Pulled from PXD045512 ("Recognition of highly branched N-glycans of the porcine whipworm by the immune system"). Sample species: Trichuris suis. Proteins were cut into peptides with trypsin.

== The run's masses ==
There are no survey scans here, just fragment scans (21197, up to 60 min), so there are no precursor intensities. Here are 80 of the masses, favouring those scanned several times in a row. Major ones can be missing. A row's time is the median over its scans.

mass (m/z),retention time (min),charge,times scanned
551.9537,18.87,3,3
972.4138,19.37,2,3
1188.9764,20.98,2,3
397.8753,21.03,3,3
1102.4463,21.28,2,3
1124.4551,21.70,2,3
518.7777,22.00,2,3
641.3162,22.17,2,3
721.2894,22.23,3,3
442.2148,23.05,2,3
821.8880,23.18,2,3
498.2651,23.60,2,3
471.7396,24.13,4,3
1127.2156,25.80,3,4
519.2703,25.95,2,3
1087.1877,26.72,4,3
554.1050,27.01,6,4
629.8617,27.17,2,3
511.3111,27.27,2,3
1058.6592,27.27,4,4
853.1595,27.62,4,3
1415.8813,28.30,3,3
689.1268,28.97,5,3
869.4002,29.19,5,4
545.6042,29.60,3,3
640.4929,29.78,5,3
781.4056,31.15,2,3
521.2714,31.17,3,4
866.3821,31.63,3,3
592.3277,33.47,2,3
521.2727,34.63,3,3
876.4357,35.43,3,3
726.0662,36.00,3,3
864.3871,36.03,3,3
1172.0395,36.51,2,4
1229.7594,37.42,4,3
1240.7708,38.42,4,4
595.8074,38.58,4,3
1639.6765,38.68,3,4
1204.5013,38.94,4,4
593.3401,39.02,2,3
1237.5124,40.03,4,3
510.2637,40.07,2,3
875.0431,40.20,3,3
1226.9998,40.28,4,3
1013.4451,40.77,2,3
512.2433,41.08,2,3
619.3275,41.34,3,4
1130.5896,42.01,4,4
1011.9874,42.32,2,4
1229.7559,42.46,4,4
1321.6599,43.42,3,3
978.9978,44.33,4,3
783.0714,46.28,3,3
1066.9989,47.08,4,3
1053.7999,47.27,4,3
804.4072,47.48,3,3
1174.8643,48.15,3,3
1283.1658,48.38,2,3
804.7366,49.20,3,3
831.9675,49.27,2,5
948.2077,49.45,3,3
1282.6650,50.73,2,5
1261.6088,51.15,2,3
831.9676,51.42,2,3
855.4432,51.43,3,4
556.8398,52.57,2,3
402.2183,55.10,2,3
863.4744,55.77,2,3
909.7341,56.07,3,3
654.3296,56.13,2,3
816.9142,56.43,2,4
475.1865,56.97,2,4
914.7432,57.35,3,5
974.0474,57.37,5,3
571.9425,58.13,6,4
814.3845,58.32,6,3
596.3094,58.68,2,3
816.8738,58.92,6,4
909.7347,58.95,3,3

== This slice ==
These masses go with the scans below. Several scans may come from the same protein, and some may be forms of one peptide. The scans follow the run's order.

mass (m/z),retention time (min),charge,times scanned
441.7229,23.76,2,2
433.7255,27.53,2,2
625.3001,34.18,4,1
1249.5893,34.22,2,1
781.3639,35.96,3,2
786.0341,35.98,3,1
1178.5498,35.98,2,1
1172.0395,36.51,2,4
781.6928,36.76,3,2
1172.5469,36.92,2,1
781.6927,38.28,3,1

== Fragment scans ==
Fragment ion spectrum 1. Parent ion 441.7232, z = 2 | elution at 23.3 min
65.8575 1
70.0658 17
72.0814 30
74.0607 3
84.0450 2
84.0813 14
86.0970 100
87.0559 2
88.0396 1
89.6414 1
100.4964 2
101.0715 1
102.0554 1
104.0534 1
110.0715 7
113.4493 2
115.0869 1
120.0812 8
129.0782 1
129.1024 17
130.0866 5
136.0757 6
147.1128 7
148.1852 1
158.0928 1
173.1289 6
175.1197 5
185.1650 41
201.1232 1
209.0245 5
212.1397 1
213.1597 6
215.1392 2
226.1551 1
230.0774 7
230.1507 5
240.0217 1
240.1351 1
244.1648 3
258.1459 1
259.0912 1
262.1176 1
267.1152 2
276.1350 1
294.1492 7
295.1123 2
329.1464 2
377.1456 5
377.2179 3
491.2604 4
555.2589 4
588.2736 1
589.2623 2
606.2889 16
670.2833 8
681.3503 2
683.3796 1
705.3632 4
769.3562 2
What each peak is: 147.1128 y1 +K, 294.1492 y2 +M[+15.9949], 555.2589 y4 +NF, 670.2833 y5 +D, 769.3562 y6 +V, 213.1597 b2 +LV, 129.1024 y1-H2O, 130.0866 y1-NH3, 230.1507 y2-CH4SO, 276.1350 y2-H2O, 377.2179 y3-CH4SO, 491.2604 y4-CH4SO, 606.2889 y5-CH4SO, 185.1650 a2, 230.0774 int(DN), 262.1176 int(NF), 267.1152 int(FM[+15.9949]-CO), 295.1123 int(FM[+15.9949]), 329.1464 int(VDN), 377.1456 int(DNF), 72.0814 Imm-V, 84.0813 Imm-K-NH3, 86.0970 Imm-L/I, 87.0559 Imm-N, 88.0396 Imm-D, 104.0534 Imm-M, 120.0812 Imm-F
Leading candidate: LVDNFM[+15.9949]K (confidence 98%)
Source protein: Malic enzyme (M514_03287, A0A085NL52)

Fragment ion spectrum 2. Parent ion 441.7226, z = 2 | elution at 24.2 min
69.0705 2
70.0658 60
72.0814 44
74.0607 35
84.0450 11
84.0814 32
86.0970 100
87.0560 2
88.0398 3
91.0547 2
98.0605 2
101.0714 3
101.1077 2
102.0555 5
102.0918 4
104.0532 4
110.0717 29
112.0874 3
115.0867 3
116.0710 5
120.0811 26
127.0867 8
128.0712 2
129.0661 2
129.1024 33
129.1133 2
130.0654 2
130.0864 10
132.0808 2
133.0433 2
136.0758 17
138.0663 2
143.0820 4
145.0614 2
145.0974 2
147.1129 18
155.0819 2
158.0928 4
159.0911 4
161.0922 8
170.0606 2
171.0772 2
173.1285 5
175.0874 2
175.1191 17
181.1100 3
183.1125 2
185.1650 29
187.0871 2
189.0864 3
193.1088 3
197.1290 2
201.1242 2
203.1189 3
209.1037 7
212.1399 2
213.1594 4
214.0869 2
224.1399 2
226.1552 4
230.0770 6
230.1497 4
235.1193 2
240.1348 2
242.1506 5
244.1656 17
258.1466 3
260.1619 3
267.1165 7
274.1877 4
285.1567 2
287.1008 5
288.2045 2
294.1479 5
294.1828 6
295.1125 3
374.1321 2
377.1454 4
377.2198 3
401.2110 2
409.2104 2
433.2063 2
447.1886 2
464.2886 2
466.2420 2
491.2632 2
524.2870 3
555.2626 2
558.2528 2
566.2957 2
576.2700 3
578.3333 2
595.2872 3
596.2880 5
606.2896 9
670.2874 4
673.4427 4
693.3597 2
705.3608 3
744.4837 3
The same precursor as scan 1. Recurring here: scan 1's b2, y1, y2, y4 and y5.
What each peak is: 147.1129 y1 +K, 294.1479 y2 +M[+15.9949], 555.2626 y4 +NF, 670.2874 y5 +D, 213.1594 b2 +LV, 129.1024 y1-H2O, 130.0864 y1-NH3, 230.1497 y2-CH4SO, 377.2198 y3-CH4SO, 491.2632 y4-CH4SO, 606.2896 y5-CH4SO, 705.3608 y6-CH4SO, 185.1650 a2, 433.2063 p-NH3²⁺, 377.1454 int(DNF), 72.0814 Imm-V, 84.0814 Imm-K-NH3, 86.0970 Imm-L/I, 87.0560 Imm-N, 88.0398 Imm-D, 101.1077 Imm-K, 104.0532 Imm-M, 120.0811 Imm-F
Leading candidate: LVDNFM[+15.9949]K (confidence 60%); alternatively TSDNGLFK with an M+1 precursor (confidence 5%); alternatively another sequence or form (confidence 35%)
The evidence is split between these peptides.
Source protein: Malic enzyme (M514_03287, A0A085NL52), if the peptide is right

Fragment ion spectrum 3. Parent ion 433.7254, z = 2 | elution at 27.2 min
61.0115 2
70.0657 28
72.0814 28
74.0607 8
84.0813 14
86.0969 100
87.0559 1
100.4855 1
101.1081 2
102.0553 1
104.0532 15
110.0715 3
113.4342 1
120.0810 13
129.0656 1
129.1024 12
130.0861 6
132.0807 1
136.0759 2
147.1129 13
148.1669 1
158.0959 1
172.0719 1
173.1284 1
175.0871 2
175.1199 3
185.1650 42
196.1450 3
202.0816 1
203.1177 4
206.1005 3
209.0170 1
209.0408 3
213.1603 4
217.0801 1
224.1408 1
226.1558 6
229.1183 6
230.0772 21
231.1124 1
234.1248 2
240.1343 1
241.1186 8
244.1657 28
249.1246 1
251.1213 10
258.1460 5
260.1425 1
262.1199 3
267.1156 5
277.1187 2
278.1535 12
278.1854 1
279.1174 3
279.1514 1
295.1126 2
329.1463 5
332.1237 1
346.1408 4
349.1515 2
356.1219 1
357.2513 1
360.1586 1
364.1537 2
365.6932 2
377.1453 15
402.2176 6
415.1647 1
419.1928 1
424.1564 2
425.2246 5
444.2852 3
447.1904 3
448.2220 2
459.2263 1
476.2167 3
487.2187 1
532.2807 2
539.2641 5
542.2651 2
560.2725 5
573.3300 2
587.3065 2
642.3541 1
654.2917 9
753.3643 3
Compared with scan 1, this peptide measures about 16.00 Da lighter. Shared peaks include scan 1's b2 and y1. Shifted by that mass: scan 1's y2 to 278.1535, y4 to 539.2641, y5 to 654.2917, y6 to 753.3643.
What each peak is: 147.1129 y1 +K, 278.1535 y2 +M, 425.2246 y3 +F, 539.2641 y4 +N, 654.2917 y5 +D, 753.3643 y6 +V, 213.1603 b2 +LV, 129.1024 y1-H2O, 130.0861 y1-NH3, 260.1425 y2-H2O, 185.1650 a2, 202.0816 int(DN-CO), 230.0772 int(DN), 234.1248 int(NF-CO), 251.1213 int(FM-CO), 262.1199 int(NF), 279.1174 int(FM), 329.1463 int(VDN), 377.1453 int(DNF), 476.2167 int(VDNF), 72.0814 Imm-V, 84.0813 Imm-K-NH3, 86.0969 Imm-L/I, 87.0559 Imm-N, 101.1081 Imm-K, 104.0532 Imm-M, 120.0810 Imm-F
Leading candidate: LVDNFMK (confidence 99%)
Source protein: Malic enzyme (M514_03287, A0A085NL52)

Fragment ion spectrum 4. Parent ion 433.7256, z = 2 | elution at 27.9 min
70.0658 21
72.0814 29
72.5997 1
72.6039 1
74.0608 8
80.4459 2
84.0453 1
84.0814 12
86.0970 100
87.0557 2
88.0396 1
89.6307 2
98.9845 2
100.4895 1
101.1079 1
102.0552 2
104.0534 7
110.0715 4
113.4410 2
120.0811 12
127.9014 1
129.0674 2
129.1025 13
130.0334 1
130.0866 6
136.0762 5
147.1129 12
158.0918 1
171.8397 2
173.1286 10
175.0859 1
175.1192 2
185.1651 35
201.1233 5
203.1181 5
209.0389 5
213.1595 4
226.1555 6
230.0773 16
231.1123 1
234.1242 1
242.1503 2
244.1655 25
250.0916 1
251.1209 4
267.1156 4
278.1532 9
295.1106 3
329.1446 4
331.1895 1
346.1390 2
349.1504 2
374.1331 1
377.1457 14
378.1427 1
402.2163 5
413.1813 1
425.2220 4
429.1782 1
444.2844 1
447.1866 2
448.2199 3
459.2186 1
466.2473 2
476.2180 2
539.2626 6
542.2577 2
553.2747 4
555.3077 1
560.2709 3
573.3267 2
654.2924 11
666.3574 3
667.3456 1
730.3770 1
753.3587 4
The same precursor as scan 3. Recurring here: scan 3's b2, y1, y2, y3, y4, y5 and y6.
What each peak is: 147.1129 y1 +K, 278.1532 y2 +M, 425.2220 y3 +F, 539.2626 y4 +N, 654.2924 y5 +D, 753.3587 y6 +V, 213.1595 b2 +LV, 129.1025 y1-H2O, 130.0866 y1-NH3, 185.1651 a2, 230.0773 int(DN), 329.1446 int(VDN), 377.1457 int(DNF), 72.0814 Imm-V, 84.0814 Imm-K-NH3, 86.0970 Imm-L/I, 87.0557 Imm-N, 88.0396 Imm-D, 101.1079 Imm-K, 104.0534 Imm-M, 120.0811 Imm-F
Leading candidate: LVDNFMK (confidence 99%)
Source protein: Malic enzyme (M514_03287, A0A085NL52)

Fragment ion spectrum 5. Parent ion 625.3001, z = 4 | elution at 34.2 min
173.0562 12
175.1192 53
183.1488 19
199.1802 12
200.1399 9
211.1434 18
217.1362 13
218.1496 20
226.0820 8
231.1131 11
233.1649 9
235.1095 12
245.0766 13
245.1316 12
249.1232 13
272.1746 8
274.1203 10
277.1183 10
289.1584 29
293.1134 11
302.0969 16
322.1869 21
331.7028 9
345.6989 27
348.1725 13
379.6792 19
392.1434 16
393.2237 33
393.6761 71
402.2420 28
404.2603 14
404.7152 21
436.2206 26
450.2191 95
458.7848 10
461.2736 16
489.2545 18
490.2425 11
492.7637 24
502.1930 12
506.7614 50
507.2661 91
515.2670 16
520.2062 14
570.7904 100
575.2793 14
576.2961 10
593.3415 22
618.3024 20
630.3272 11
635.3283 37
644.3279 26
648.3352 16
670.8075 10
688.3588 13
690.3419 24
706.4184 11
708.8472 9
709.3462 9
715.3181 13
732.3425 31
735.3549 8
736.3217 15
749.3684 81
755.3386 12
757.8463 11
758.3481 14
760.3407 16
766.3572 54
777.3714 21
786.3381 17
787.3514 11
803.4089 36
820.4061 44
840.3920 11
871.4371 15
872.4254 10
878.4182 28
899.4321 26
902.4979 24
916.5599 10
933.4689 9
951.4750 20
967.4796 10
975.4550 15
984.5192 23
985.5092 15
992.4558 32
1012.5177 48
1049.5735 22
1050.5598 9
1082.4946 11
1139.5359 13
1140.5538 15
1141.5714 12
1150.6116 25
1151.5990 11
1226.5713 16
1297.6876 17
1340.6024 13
What each peak is: 175.1192 y1 +R, 322.1869 y2 +F, 393.2237 y3 +A, 507.2661 y4 +N, 635.3283 y5 +Q, 749.3684 y6 +N, 820.4061 y7 +A, 967.4796 y8 +F, 1082.4946 y9 +D, 732.3425 y18³⁺, 489.2545 b4, 245.1316 b4²⁺, 786.3381 b6 +HC[+57.0215], 393.6761 b6²⁺, 899.4321 b7 +L, 450.2191 b7²⁺, 1012.5177 b8 +I, 506.7614 b8²⁺, 570.7904 b9²⁺ +Q, 644.3279 b10²⁺ +F, 708.8472 b11²⁺ +E, 766.3572 b12²⁺ +D, 490.2425 y4-NH3, 618.3024 y5-NH3, 1340.6024 y11-H2O, 670.8075 y11-H2O²⁺, 757.8463 b12-NH3²⁺, 758.3481 a6, 871.4371 a7, 984.5192 a8, 245.0766 int(ED), 249.1232 int(FE-CO), 274.1203 int(C[+57.0215]L), 277.1183 int(FE), 392.1434 int(FED), 515.2670 int(C[+57.0215]LIQ), 520.2062 int(QFED), 709.3462 b11²⁺+i
Leading candidate: RFGQHC[+57.0215]LIQFEDFANQNAFR (confidence 99%)
Source protein: Malic enzyme (M514_03287, A0A085NL52)

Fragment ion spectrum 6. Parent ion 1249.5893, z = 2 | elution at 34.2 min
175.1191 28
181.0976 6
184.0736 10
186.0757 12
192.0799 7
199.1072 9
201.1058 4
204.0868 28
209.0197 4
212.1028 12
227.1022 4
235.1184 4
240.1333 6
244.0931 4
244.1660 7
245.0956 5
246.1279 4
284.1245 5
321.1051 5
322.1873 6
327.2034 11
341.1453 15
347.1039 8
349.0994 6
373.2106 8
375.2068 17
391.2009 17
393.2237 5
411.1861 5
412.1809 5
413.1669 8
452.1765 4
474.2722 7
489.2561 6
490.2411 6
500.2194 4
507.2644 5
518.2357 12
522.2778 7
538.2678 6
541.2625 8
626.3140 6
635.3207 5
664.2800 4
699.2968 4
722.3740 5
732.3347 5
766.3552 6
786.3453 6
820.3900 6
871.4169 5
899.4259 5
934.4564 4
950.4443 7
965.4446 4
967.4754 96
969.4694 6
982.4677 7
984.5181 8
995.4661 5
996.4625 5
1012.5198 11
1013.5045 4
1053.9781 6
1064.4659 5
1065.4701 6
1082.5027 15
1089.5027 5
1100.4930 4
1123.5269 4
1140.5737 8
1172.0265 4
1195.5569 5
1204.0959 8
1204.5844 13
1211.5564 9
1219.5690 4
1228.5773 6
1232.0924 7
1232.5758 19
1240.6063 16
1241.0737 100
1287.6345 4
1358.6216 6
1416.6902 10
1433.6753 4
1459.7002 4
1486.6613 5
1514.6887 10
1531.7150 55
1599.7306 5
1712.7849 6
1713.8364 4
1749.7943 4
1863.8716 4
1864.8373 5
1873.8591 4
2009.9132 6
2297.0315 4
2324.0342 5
The same neutral mass as scan 5, in a different charge state and at about the same time. Shared peaks include scan 5's y1, y2, y3, y4, y5, y7, y8 and y9.
What each peak is: 175.1191 y1 +R, 322.1873 y2 +F, 393.2237 y3 +A, 507.2644 y4 +N, 635.3207 y5 +Q, 820.3900 y7 +AN, 967.4754 y8 +F, 1082.5027 y9 +D, 1211.5564 y10 +E, 1358.6216 y11 +F, 1486.6613 y12 +Q, 1599.7306 y13 +I, 2009.9132 y16 +HC[+57.0215]L, 489.2561 b4, 626.3140 b5 +H, 786.3453 b6 +C[+57.0215], 899.4259 b7 +L, 1012.5198 b8 +I, 1140.5737 b9 +Q, 1287.6345 b10 +F, 1416.6902 b11 +E, 1531.7150 b12 +D, 766.3552 b12²⁺, 1749.7943 b14 +FA, 1863.8716 b15 +N, 996.4625 b16²⁺ +Q, 2324.0342 b19 +NAF, 490.2411 y4-NH3, 732.3347 y6-NH3, 950.4443 y8-NH3, 1065.4701 y9-NH3, 1089.5027 y18-NH3²⁺, 1123.5269 b9-NH3, 1514.6887 b12-NH3, 984.5181 a8, 1240.6063 p-H2O²⁺, 1241.0737 p-NH3²⁺
Leading candidate: RFGQHC[+57.0215]LIQFEDFANQNAFR (confidence 99%)
Source protein: Malic enzyme (M514_03287, A0A085NL52)

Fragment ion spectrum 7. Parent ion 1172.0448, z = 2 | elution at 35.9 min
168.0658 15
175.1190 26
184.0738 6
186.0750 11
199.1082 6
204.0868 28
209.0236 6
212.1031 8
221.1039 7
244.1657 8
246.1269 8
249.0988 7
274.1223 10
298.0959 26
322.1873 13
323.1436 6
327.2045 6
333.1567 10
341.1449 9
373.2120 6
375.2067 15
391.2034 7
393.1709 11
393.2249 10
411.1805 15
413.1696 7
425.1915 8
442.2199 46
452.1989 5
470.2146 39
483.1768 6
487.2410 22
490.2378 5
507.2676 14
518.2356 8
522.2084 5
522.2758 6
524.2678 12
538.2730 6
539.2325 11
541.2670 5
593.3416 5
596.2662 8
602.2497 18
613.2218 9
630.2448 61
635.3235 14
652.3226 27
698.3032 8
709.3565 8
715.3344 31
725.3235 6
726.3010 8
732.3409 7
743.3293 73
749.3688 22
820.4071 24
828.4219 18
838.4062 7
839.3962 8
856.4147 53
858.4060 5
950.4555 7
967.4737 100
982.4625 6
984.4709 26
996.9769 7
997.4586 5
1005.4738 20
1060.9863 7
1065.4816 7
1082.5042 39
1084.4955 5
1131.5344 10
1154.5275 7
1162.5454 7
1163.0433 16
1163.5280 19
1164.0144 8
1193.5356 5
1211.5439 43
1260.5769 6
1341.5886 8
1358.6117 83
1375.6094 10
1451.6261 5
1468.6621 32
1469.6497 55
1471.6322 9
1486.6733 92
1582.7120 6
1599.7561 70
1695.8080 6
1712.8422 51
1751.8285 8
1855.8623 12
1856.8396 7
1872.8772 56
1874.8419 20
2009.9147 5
What each peak is: 175.1190 y1 +R, 322.1873 y2 +F, 393.2249 y3 +A, 507.2676 y4 +N, 635.3235 y5 +Q, 749.3688 y6 +N, 820.4071 y7 +A, 967.4737 y8 +F, 1082.5042 y9 +D, 1211.5439 y10 +E, 1358.6117 y11 +F, 1486.6733 y12 +Q, 1599.7561 y13 +I, 1712.8422 y14 +L, 1872.8772 y15 +C[+57.0215], 2009.9147 y16 +H, 1005.4738 y16²⁺, 333.1567 b3 +FGQ, 470.2146 b4 +H, 630.2448 b5 +C[+57.0215], 743.3293 b6 +L, 856.4147 b7 +I, 984.4709 b8 +Q, 1131.5344 b9 +F, 1260.5769 b10 +E, 1375.6094 b11 +D, 1084.4955 b18²⁺, 490.2378 y4-NH3, 732.3409 y6-NH3, 950.4555 y8-NH3, 1065.4816 y9-NH3, 1193.5356 y10-H2O, 1341.5886 y11-NH3, 1468.6621 y12-H2O, 1469.6497 y12-NH3, 1695.8080 y14-NH3, 1060.9863 y17-NH3²⁺, 613.2218 b5-NH3, 725.3235 b6-H2O, 726.3010 b6-NH3, 838.4062 b7-H2O, 442.2199 a4, 602.2497 a5, 715.3344 a6, 828.4219 a7, 1162.5454 p-H2O²⁺, 246.1269 int(C[+57.0215]L-CO), 274.1223 int(C[+57.0215]L), 298.0959 int(HC[+57.0215]), 323.1436 int(GQH), 411.1805 int(HC[+57.0215]L), 483.1768 int(GQHC[+57.0215]), 524.2678 int(HC[+57.0215]LI), 1163.0433 p-H2O²⁺+i
Leading candidate: FGQHC[+57.0215]LIQFEDFANQNAFR with an M+1 precursor (confidence 99%)
Source protein: Malic enzyme (M514_03287, A0A085NL52)

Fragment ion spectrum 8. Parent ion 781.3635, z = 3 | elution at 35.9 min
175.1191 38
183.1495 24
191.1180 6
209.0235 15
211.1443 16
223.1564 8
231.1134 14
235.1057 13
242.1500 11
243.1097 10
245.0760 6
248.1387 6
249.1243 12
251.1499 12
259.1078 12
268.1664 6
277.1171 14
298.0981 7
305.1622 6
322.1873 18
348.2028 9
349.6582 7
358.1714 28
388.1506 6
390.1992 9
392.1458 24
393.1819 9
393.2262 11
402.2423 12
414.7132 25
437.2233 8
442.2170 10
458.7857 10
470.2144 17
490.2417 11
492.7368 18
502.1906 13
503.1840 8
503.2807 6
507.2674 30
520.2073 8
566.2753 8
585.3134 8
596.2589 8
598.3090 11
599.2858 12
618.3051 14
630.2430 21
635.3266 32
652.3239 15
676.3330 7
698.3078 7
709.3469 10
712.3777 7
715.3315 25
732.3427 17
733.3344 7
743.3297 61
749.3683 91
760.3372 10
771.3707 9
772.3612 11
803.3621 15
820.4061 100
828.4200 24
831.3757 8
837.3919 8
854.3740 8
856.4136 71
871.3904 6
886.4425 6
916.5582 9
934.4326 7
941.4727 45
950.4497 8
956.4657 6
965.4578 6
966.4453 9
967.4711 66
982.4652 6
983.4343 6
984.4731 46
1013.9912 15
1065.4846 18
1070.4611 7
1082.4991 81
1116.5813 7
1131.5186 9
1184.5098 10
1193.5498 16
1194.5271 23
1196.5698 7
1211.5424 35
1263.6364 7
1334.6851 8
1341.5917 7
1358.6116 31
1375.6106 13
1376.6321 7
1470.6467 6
Relative to scan 6, this peptide measures about 156.10 Da lighter. The peaks in common include scan 6's y3, y4, y5, y7, y8, y9, y10 and y11. Moved by the same mass: that scan's b5 to 470.2144 (b4 here), b6 to 630.2430 (b5 here), b7 to 743.3297 (b6 here), b8 to 856.4136 (b7 here), b9 to 984.4731 (b8 here).
What each peak is: 175.1191 y1 +R, 322.1873 y2 +F, 393.2262 y3 +A, 507.2674 y4 +N, 635.3266 y5 +Q, 749.3683 y6 +N, 820.4061 y7 +A, 967.4711 y8 +F, 1082.4991 y9 +D, 1211.5424 y10 +E, 1358.6116 y11 +F, 470.2144 b4, 630.2430 b5 +C[+57.0215], 743.3297 b6 +L, 856.4136 b7 +I, 984.4731 b8 +Q, 492.7368 b8²⁺, 566.2753 b9²⁺ +F, 1375.6106 b11 +ED, 490.2417 y4-NH3, 618.3051 y5-NH3, 732.3427 y6-NH3, 950.4497 y8-NH3, 1194.5271 y10-NH3, 1341.5917 y11-NH3, 305.1622 a3, 442.2170 a4, 715.3315 a6, 828.4200 a7, 242.1500 int(IQ), 243.1097 int(NQ), 245.0760 int(ED), 249.1243 int(FE-CO), 259.1078 int(FE-H2O), 277.1171 int(FE), 298.0981 int(HC[+57.0215]), 392.1458 int(FED), 520.2073 int(QFED)
Leading candidate: FGQHC[+57.0215]LIQFEDFANQNAFR (confidence 99%)
Source protein: Malic enzyme (M514_03287, A0A085NL52)

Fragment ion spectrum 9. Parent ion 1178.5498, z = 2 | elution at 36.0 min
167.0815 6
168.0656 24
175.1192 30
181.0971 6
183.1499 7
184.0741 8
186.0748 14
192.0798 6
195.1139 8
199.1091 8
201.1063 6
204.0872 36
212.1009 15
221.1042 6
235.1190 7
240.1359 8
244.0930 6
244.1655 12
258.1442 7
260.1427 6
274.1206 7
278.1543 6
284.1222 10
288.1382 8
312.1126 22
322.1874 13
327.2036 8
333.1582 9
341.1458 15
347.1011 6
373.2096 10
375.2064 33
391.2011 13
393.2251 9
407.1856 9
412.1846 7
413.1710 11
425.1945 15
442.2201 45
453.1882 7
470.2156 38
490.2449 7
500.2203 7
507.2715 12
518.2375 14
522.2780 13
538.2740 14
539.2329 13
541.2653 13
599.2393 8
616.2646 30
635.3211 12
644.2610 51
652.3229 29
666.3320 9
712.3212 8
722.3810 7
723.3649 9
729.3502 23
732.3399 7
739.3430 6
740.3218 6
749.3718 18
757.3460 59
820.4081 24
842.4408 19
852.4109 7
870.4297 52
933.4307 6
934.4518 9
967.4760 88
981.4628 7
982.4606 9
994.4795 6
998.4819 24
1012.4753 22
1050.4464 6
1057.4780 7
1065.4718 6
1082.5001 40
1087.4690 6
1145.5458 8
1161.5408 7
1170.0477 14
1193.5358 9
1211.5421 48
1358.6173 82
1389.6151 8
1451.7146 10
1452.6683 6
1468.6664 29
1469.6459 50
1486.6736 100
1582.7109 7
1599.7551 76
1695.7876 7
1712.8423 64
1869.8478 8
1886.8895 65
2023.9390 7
Against scan 8, this peptide measures about 14.02 Da heavier. Shared peaks include that scan's y4, y5, y6, y7, y8, y9, y10 and y11. Shifted by that mass: that scan's b5 to 644.2610, b6 to 757.3460, b7 to 870.4297, b8 to 998.4819, b11 to 1389.6151.
What each peak is: 175.1192 y1 +R, 322.1874 y2 +F, 393.2251 y3 +A, 507.2715 y4 +N, 635.3211 y5 +Q, 749.3718 y6 +N, 820.4081 y7 +A, 967.4760 y8 +F, 1082.5001 y9 +D, 1211.5421 y10 +E, 1358.6173 y11 +F, 1486.6736 y12 +Q, 1599.7551 y13 +I, 1712.8423 y14 +L, 1886.8895 y15 +C[+71.0371], 2023.9390 y16 +H, 1012.4753 y16²⁺, 333.1582 b3 +FGQ, 470.2156 b4 +H, 644.2610 b5 +C[+71.0371], 757.3460 b6 +L, 870.4297 b7 +I, 998.4819 b8 +Q, 1389.6151 b11 +FED, 490.2449 y4-NH3, 732.3399 y6-NH3, 1065.4718 y9-NH3, 1193.5358 y10-H2O, 1468.6664 y12-H2O, 1469.6459 y12-NH3, 1869.8478 y15-NH3, 453.1882 b4-NH3, 739.3430 b6-H2O, 740.3218 b6-NH3, 852.4109 b7-H2O, 981.4628 b8-NH3, 442.2201 a4, 616.2646 a5, 729.3502 a6, 842.4408 a7, 1170.0477 p-NH3²⁺, 260.1427 int(C[+71.0371]L-CO), 288.1382 int(C[+71.0371]L), 312.1126 int(HC[+71.0371]), 425.1945 int(HC[+71.0371]L)
Leading candidate: FGQHC[+71.0371]LIQFEDFANQNAFR (confidence 90%)
Source protein: Malic enzyme (M514_03287, A0A085NL52)

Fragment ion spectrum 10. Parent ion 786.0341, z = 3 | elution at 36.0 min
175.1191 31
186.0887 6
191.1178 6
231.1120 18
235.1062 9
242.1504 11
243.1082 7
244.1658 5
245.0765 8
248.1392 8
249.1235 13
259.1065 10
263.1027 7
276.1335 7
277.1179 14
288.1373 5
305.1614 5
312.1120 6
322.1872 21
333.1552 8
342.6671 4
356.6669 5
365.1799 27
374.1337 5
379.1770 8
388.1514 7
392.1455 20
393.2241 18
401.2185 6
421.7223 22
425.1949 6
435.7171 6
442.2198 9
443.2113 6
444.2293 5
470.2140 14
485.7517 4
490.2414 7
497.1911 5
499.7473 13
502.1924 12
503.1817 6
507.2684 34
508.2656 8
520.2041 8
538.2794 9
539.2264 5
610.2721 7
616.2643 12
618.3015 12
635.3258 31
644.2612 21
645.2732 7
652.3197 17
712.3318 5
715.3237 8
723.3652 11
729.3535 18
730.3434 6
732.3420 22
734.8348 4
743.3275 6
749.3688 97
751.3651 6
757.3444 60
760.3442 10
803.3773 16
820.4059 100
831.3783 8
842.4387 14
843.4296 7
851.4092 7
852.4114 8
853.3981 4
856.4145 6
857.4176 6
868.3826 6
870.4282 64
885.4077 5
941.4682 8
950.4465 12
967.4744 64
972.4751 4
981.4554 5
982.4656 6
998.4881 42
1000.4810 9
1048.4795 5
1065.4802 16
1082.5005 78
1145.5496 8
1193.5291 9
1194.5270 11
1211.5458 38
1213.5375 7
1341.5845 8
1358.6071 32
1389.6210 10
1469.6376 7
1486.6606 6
Same neutral mass as scan 9, at another charge and at about the same time. The peaks in common include that scan's y5, y6, y7, y8, y9, y10, y11 and y12.
What each peak is: 175.1191 y1 +R, 322.1872 y2 +F, 393.2241 y3 +A, 507.2684 y4 +N, 635.3258 y5 +Q, 749.3688 y6 +N, 820.4059 y7 +A, 967.4744 y8 +F, 1082.5005 y9 +D, 1211.5458 y10 +E, 1358.6071 y11 +F, 1486.6606 y12 +Q, 333.1552 b3 +FGQ, 470.2140 b4 +H, 644.2612 b5 +C[+71.0371], 757.3444 b6 +L, 379.1770 b6²⁺, 870.4282 b7 +I, 435.7171 b7²⁺, 998.4881 b8 +Q, 499.7473 b8²⁺, 1145.5496 b9 +F, 1389.6210 b11 +ED, 490.2414 y4-NH3, 618.3015 y5-NH3, 732.3420 y6-NH3, 803.3773 y7-NH3, 950.4465 y8-NH3, 1065.4802 y9-NH3, 1193.5291 y10-H2O, 1194.5270 y10-NH3, 1341.5845 y11-NH3, 1469.6376 y12-NH3, 734.8348 y12-H2O²⁺, 852.4114 b7-H2O, 853.3981 b7-NH3, 981.4554 b8-NH3, 760.3442 b12-NH3²⁺, 305.1614 a3, 442.2198 a4, 616.2643 a5, 729.3535 a6, 842.4387 a7, 186.0887 int(GQ), 235.1062 int(DF-CO), 242.1504 int(IQ), 243.1082 int(NQ), 245.0765 int(ED), 248.1392 int(QF-CO), 249.1235 int(FE-CO), 259.1065 int(FE-H2O), 263.1027 int(DF), 276.1335 int(QF), 277.1179 int(FE), 288.1373 int(C[+71.0371]L), 312.1120 int(HC[+71.0371]), 374.1337 int(FED-H2O), 392.1455 int(FED), 401.2185 int(C[+71.0371]LI), 425.1949 int(HC[+71.0371]L), 497.1911 int(GQHC[+71.0371]), 520.2041 int(QFED), 538.2794 int(HC[+71.0371]LI), 982.4656 b8-NH3+i
Leading candidate: FGQHC[+71.0371]LIQFEDFANQNAFR (confidence 90%)
Source protein: Malic enzyme (M514_03287, A0A085NL52)

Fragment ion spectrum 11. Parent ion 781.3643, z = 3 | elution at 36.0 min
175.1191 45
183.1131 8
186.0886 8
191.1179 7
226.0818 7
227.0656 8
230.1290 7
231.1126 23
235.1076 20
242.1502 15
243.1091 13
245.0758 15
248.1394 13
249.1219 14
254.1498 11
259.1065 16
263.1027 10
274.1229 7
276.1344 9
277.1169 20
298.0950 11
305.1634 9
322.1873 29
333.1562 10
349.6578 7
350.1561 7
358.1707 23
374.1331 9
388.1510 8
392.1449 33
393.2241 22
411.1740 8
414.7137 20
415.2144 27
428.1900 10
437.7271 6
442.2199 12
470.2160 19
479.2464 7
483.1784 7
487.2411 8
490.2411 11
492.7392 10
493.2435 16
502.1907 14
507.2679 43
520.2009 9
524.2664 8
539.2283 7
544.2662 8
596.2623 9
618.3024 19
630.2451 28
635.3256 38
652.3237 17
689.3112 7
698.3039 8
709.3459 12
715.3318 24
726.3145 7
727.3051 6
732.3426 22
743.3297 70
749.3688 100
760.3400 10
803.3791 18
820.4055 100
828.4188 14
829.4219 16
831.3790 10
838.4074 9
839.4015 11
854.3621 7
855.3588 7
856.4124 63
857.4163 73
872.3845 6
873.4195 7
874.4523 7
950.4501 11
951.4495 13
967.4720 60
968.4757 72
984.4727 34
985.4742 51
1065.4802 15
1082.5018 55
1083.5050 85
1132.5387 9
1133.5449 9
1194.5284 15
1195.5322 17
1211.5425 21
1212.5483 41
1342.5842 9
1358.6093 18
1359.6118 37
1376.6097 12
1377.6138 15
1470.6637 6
The same precursor as scan 8 and at about the same time. Shared peaks include that scan's y4, y5, y6, y7, y8, y9, y10 and y11.
What each peak is: 175.1191 y1 +R, 322.1873 y2 +F, 393.2241 y3 +A, 507.2679 y4 +N, 635.3256 y5 +Q, 749.3688 y6 +N, 820.4055 y7 +A, 967.4720 y8 +F, 1082.5018 y9 +D, 1211.5425 y10 +E, 1358.6093 y11 +F, 333.1562 b3 +FGQ, 470.2160 b4 +H, 630.2451 b5 +C[+57.0215], 743.3297 b6 +L, 856.4124 b7 +I, 984.4727 b8 +Q, 492.7392 b8²⁺, 490.2411 y4-NH3, 618.3024 y5-NH3, 732.3426 y6-NH3, 803.3791 y7-NH3, 950.4501 y8-NH3, 1065.4802 y9-NH3, 838.4074 b7-H2O, 305.1634 a3, 442.2199 a4, 715.3318 a6, 828.4188 a7, 186.0886 int(GQ), 227.0656 int(ED-H2O), 235.1076 int(DF-CO), 242.1502 int(IQ), 243.1091 int(NQ), 245.0758 int(ED), 248.1394 int(QF-CO), 249.1219 int(FE-CO), 259.1065 int(FE-H2O), 263.1027 int(DF), 274.1229 int(C[+57.0215]L), 276.1344 int(QF), 277.1169 int(FE), 298.0950 int(HC[+57.0215]), 374.1331 int(FED-H2O), 392.1449 int(FED), 428.1900 int(ANQN), 483.1784 int(GQHC[+57.0215]), 520.2009 int(QFED), 524.2664 int(HC[+57.0215]LI), 951.4495 y8-NH3+i, 968.4757 y8+i
Leading candidate: FGQHC[+57.0215]LIQFEDFANQNAFR (confidence 99%)
Source protein: Malic enzyme (M514_03287, A0A085NL52)

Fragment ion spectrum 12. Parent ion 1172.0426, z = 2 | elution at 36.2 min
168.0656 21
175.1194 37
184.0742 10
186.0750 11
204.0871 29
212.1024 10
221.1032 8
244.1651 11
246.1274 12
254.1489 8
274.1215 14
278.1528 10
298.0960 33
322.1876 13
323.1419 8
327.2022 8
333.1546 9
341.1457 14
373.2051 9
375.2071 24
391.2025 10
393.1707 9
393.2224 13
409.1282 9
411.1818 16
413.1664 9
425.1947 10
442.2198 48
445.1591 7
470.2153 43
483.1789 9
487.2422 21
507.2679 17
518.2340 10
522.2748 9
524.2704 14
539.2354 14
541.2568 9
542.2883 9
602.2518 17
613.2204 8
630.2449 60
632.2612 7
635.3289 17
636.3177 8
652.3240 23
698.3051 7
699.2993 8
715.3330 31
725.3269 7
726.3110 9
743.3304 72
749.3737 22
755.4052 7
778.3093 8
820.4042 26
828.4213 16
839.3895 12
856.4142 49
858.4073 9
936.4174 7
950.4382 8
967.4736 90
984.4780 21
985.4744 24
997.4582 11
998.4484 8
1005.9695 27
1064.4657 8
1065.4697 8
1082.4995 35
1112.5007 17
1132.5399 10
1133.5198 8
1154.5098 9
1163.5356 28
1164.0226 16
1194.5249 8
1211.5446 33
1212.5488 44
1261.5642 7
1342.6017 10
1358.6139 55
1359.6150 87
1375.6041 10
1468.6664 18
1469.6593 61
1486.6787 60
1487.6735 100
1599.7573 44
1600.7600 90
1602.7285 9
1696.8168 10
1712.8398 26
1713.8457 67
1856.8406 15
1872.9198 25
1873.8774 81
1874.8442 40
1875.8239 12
What each peak is: 175.1194 y1 +R, 322.1876 y2 +F, 393.2224 y3 +A, 507.2679 y4 +N, 635.3289 y5 +Q, 749.3737 y6 +N, 820.4042 y7 +A, 967.4736 y8 +F, 1082.4995 y9 +D, 1211.5446 y10 +E, 1358.6139 y11 +F, 1486.6787 y12 +Q, 1599.7573 y13 +I, 1712.8398 y14 +L, 333.1546 b3 +FGQ, 470.2153 b4 +H, 630.2449 b5 +C[+57.0215], 743.3304 b6 +L, 856.4142 b7 +I, 984.4780 b8 +Q, 1375.6041 b11 +FED, 1065.4697 y9-NH3, 1194.5249 y10-NH3, 1468.6664 y12-H2O, 1469.6593 y12-NH3, 613.2204 b5-NH3, 725.3269 b6-H2O, 726.3110 b6-NH3, 839.3895 b7-NH3, 442.2198 a4, 602.2518 a5, 715.3330 a6, 828.4213 a7, 411.1818 int(HC[+57.0215]L), 483.1789 int(GQHC[+57.0215]), 985.4744 b8+i, 1212.5488 y10+i, 1359.6150 y11+i, 1487.6735 y12+i, 1600.7600 y13+i, 1713.8457 y14+i
Leading candidate: FGQHC[+57.0215]LIQFEDFANQNAFR with an M+1 precursor (confidence 90%)
Source protein: Malic enzyme (M514_03287, A0A085NL52)

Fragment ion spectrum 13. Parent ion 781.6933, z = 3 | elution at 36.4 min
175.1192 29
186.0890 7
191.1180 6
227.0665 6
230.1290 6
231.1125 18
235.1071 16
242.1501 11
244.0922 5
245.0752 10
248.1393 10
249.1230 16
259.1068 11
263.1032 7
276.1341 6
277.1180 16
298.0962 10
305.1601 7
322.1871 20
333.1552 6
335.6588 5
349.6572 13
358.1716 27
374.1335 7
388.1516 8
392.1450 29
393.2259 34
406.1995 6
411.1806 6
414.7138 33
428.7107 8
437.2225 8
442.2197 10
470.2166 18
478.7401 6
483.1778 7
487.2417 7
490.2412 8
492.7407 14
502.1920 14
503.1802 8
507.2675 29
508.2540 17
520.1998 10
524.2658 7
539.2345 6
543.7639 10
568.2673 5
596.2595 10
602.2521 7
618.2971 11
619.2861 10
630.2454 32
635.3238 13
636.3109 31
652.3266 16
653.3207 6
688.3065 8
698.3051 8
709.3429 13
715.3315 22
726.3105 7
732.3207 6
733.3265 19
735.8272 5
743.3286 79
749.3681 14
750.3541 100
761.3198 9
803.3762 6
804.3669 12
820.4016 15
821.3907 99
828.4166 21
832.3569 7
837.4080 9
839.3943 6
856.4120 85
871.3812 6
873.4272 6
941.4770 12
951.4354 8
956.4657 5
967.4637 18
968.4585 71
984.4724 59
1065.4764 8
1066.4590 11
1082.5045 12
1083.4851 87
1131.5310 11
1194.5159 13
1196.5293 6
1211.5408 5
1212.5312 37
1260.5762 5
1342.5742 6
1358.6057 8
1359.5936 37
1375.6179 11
Compared with scan 11, this peptide measures about 0.99 Da heavier. The peaks in common include scan 11's b6, b7, b8, b8²⁺, y1, y2, y3 and y4. Moved by the same mass: that scan's y5 to 636.3109, y6 to 750.3541, y7 to 821.3907, y8 to 968.4585, y9 to 1083.4851.
What each peak is: 175.1192 y1 +R, 322.1871 y2 +F, 393.2259 y3 +A, 507.2675 y4 +N, 636.3109 y5 +Q[+0.9840], 750.3541 y6 +N, 821.3907 y7 +A, 968.4585 y8 +F, 1083.4851 y9 +D, 1212.5312 y10 +E, 1359.5936 y11 +F, 333.1552 b3 +FGQ, 470.2166 b4 +H, 630.2454 b5 +C[+57.0215], 743.3286 b6 +L, 856.4120 b7 +I, 428.7107 b7²⁺, 984.4724 b8 +Q, 492.7407 b8²⁺, 1131.5310 b9 +F, 1260.5762 b10 +E, 1375.6179 b11 +D, 688.3065 b11²⁺, 490.2412 y4-NH3, 619.2861 y5-NH3, 733.3265 y6-NH3, 804.3669 y7-NH3, 951.4354 y8-NH3, 1065.4764 y9-H2O, 1066.4590 y9-NH3, 1194.5159 y10-H2O, 1342.5742 y11-NH3, 839.3943 b7-NH3, 305.1601 a3, 442.2197 a4, 602.2521 a5, 715.3315 a6, 828.4166 a7, 186.0890 int(GQ), 227.0665 int(ED-H2O), 235.1071 int(DF-CO), 242.1501 int(IQ), 244.0922 int(NQ[+0.9840]), 245.0752 int(ED), 248.1393 int(QF-CO), 249.1230 int(FE-CO), 259.1068 int(FE-H2O), 263.1032 int(DF), 276.1341 int(QF), 277.1180 int(FE), 298.0962 int(HC[+57.0215]), 374.1335 int(FED-H2O), 392.1450 int(FED), 411.1806 int(HC[+57.0215]L), 483.1778 int(GQHC[+57.0215]), 520.1998 int(QFED), 524.2658 int(HC[+57.0215]LI)
Leading candidate: FGQHC[+57.0215]LIQFEDFANQ[+0.9840]NAFR (confidence 65%); alternatively FGQHC[+57.0215]LIQFEDFANQN[+0.9840]AFR (confidence 25%); alternatively FGQHC[+57.0215]LIQFEDFAN[+0.9840]QNAFR (confidence 5%)
The doubt is over which residue is modified.
Source protein: Malic enzyme (M514_03287, A0A085NL52)

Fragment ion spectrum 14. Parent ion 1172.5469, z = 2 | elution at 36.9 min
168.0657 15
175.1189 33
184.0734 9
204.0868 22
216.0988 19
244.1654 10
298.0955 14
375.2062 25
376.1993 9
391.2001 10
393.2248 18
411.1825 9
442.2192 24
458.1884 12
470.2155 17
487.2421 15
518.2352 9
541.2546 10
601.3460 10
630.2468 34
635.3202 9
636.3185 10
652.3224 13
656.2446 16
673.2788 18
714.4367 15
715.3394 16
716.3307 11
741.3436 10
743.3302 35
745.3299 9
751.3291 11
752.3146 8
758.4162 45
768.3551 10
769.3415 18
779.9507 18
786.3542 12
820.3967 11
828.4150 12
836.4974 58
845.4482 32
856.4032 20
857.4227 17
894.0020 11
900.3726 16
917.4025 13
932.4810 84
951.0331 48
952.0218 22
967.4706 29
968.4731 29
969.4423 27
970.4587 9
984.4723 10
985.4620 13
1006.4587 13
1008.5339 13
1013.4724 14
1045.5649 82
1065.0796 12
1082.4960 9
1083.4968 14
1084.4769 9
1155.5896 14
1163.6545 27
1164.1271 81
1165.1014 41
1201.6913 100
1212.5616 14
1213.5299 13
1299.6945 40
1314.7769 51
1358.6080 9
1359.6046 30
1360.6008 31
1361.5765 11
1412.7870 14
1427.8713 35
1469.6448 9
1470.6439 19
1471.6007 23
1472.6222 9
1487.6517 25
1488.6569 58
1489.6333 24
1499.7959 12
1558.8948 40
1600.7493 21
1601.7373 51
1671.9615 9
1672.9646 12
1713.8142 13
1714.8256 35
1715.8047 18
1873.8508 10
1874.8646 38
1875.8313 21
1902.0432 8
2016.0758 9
What each peak is: 175.1189 y1 +R, 393.2248 y3 +AF, 635.3202 y5 +QN, 820.3967 y7 +AN, 967.4706 y8 +F, 1082.4960 y9 +D, 1358.6080 y11 +FE, 1487.6517 y12 +Q[+0.9840], 1600.7493 y13 +I, 1713.8142 y14 +L, 857.4227 y14²⁺, 1873.8508 y15 +C[+57.0215], 470.2155 b4, 630.2468 b5 +C[+57.0215], 743.3302 b6 +L, 856.4032 b7 +I, 985.4620 b8 +Q[+0.9840], 376.1993 y3-NH3, 1469.6448 y12-H2O, 1470.6439 y12-NH3, 442.2192 a4, 828.4150 a7, 636.3185 y5+i, 968.4731 y8+i, 1083.4968 y9+i, 1359.6046 y11+i, 1360.6008 y11+2i, 1488.6569 y12+i, 1714.8256 y14+i, 1874.8646 y15+i
Leading candidate: FGQHC[+57.0215]LIQ[+0.9840]FEDFANQNAFR with an M+1 precursor (confidence 90%)
Source protein: Malic enzyme (M514_03287, A0A085NL52)

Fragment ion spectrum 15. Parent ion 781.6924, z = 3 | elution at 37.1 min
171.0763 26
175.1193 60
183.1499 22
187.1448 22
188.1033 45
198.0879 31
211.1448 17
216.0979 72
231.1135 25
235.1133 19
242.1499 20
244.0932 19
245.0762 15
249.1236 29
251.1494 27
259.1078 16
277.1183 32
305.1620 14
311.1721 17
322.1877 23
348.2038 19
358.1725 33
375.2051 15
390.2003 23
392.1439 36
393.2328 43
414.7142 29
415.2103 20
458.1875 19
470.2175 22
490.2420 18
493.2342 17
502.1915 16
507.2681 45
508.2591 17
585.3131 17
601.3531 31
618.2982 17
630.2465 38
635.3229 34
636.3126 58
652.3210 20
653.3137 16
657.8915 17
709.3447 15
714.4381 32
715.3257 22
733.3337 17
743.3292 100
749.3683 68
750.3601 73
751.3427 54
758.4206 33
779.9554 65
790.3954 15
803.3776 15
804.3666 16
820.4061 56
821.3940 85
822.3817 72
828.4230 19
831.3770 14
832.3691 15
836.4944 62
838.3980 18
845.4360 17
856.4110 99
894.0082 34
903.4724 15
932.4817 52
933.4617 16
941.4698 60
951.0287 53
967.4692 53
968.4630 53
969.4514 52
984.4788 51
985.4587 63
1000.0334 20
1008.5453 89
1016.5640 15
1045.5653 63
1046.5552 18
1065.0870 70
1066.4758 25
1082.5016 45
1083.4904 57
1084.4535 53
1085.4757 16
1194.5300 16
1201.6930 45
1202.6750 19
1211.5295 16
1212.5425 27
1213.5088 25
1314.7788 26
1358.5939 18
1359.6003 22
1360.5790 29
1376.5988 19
Relative to scan 11, the neutral mass is about 0.98 Da heavier. The peaks in common include that scan's b4, b5, b6, b7, b8, y1, y2 and y4. Moved by the same mass: scan 11's y5 to 636.3126, y6 to 750.3601, y7 to 821.3940, y8 to 968.4630, y9 to 1083.4904.
What each peak is: 175.1193 y1 +R, 322.1877 y2 +F, 507.2681 y4 +NA, 636.3126 y5 +Q[+0.9840], 750.3601 y6 +N, 821.3940 y7 +A, 968.4630 y8 +F, 1083.4904 y9 +D, 1212.5425 y10 +E, 1359.6003 y11 +F, 470.2175 b4, 630.2465 b5 +C[+57.0215], 743.3292 b6 +L, 856.4110 b7 +I, 984.4788 b8 +Q, 490.2420 y4-NH3, 733.3337 y6-NH3, 804.3666 y7-NH3, 1066.4758 y9-NH3, 1194.5300 y10-H2O, 838.3980 b7-H2O, 1358.5939 b11-NH3, 305.1620 a3, 828.4230 a7, 392.1439 int(FED)
Leading candidate: FGQHC[+57.0215]LIQFEDFANQ[+0.9840]NAFR (confidence 70%); alternatively FGQHC[+57.0215]LIQFEDFANQN[+0.9840]AFR (confidence 15%); alternatively FGQHC[+57.0215]LIQFEDFAN[+0.9840]QNAFR (confidence 10%)
The doubt is over which residue is modified.
Source protein: Malic enzyme (M514_03287, A0A085NL52)

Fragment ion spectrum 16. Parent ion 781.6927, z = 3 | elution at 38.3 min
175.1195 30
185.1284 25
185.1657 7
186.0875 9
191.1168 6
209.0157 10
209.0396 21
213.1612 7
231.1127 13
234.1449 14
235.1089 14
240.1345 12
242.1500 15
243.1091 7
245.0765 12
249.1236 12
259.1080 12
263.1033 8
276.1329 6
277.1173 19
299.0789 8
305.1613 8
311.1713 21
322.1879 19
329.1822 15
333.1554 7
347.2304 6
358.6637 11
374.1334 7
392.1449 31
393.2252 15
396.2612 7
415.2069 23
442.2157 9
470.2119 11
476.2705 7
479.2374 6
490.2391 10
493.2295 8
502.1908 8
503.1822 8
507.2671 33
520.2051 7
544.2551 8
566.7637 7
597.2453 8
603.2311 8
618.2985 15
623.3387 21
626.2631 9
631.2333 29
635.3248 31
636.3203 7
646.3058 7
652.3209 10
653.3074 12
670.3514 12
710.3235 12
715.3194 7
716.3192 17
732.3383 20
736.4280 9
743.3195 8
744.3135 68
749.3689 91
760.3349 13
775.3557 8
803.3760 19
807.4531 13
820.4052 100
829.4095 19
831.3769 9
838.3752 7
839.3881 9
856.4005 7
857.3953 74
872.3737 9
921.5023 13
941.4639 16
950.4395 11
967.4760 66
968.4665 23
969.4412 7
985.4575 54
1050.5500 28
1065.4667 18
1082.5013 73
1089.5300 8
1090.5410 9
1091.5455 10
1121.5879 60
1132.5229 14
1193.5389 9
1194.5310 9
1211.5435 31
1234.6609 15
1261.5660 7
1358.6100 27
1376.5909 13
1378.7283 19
Against scan 11, the neutral mass is about 0.99 Da heavier. Recurring here: that scan's y4, y5, y6, y7, y8, y9, y10 and y11. Moved by the same mass, divided by the ion's charge: scan 11's b5 to 631.2333, b6 to 744.3135, b7 to 857.3953, b8 to 985.4575, b8²⁺ to 493.2295.
What each peak is: 175.1195 y1 +R, 322.1879 y2 +F, 393.2252 y3 +A, 507.2671 y4 +N, 635.3248 y5 +Q, 749.3689 y6 +N, 820.4052 y7 +A, 967.4760 y8 +F, 1082.5013 y9 +D, 1211.5435 y10 +E, 1358.6100 y11 +F, 631.2333 b5, 744.3135 b6 +L, 857.3953 b7 +I, 985.4575 b8 +Q, 493.2295 b8²⁺, 1132.5229 b9 +F, 566.7637 b9²⁺, 1261.5660 b10 +E, 1376.5909 b11 +D, 305.1613 y2-NH3, 490.2391 y4-NH3, 618.2985 y5-NH3, 732.3383 y6-NH3, 803.3760 y7-NH3, 950.4395 y8-NH3, 1065.4667 y9-NH3, 1193.5389 y10-H2O, 839.3881 b7-H2O, 603.2311 a5, 716.3192 a6, 186.0875 int(AN), 235.1089 int(DF-CO), 242.1500 int(IQ), 243.1091 int(NQ), 245.0765 int(ED), 249.1236 int(FE-CO), 259.1080 int(FE-H2O), 263.1033 int(DF), 276.1329 int(QF), 277.1173 int(FE), 333.1554 int(FAN), 374.1334 int(FED-H2O), 392.1449 int(FED), 520.2051 int(QFED)
Leading candidate: FGQ[+0.9840]HC[+57.0215]LIQFEDFANQNAFR (confidence 80%); alternatively another sequence or form (confidence 20%)
Source protein: Malic enzyme (M514_03287, A0A085NL52), if the peptide is right

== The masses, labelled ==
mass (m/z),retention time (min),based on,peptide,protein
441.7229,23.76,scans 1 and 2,LVDNFM[+15.9949]K,Malic enzyme (A0A085NL52)
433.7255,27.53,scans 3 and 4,LVDNFMK,Malic enzyme (A0A085NL52)
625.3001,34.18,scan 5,RFGQHC[+57.0215]LIQFEDFANQNAFR,Malic enzyme (A0A085NL52)
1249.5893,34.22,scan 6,RFGQHC[+57.0215]LIQFEDFANQNAFR,Malic enzyme (A0A085NL52)
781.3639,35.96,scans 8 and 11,FGQHC[+57.0215]LIQFEDFANQNAFR,Malic enzyme (A0A085NL52)
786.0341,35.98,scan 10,FGQHC[+71.0371]LIQFEDFANQNAFR,Malic enzyme (A0A085NL52)
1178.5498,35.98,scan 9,FGQHC[+71.0371]LIQFEDFANQNAFR,Malic enzyme (A0A085NL52)
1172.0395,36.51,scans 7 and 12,FGQHC[+57.0215]LIQFEDFANQNAFR with an M+1 precursor,Malic enzyme (A0A085NL52)
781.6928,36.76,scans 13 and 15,FGQHC[+57.0215]LIQFEDFANQ[+0.9840]NAFR (site uncertain),Malic enzyme (A0A085NL52)
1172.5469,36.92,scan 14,FGQHC[+57.0215]LIQ[+0.9840]FEDFANQNAFR with an M+1 precursor,Malic enzyme (A0A085NL52)
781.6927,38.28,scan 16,FGQ[+0.9840]HC[+57.0215]LIQFEDFANQNAFR (uncertain),"Malic enzyme (A0A085NL52), if the peptide is right"

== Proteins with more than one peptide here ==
- Scans 1, 3, 4, 5, 6, 7, 8, 9, 10, 11, 12, 13, 14 and 15: 3 peptides of Malic enzyme (M514_03287, A0A085NL52). These scans cover residues 253-259 and 264-283 of its 591 residues. Scans 2 and 16 may belong here too.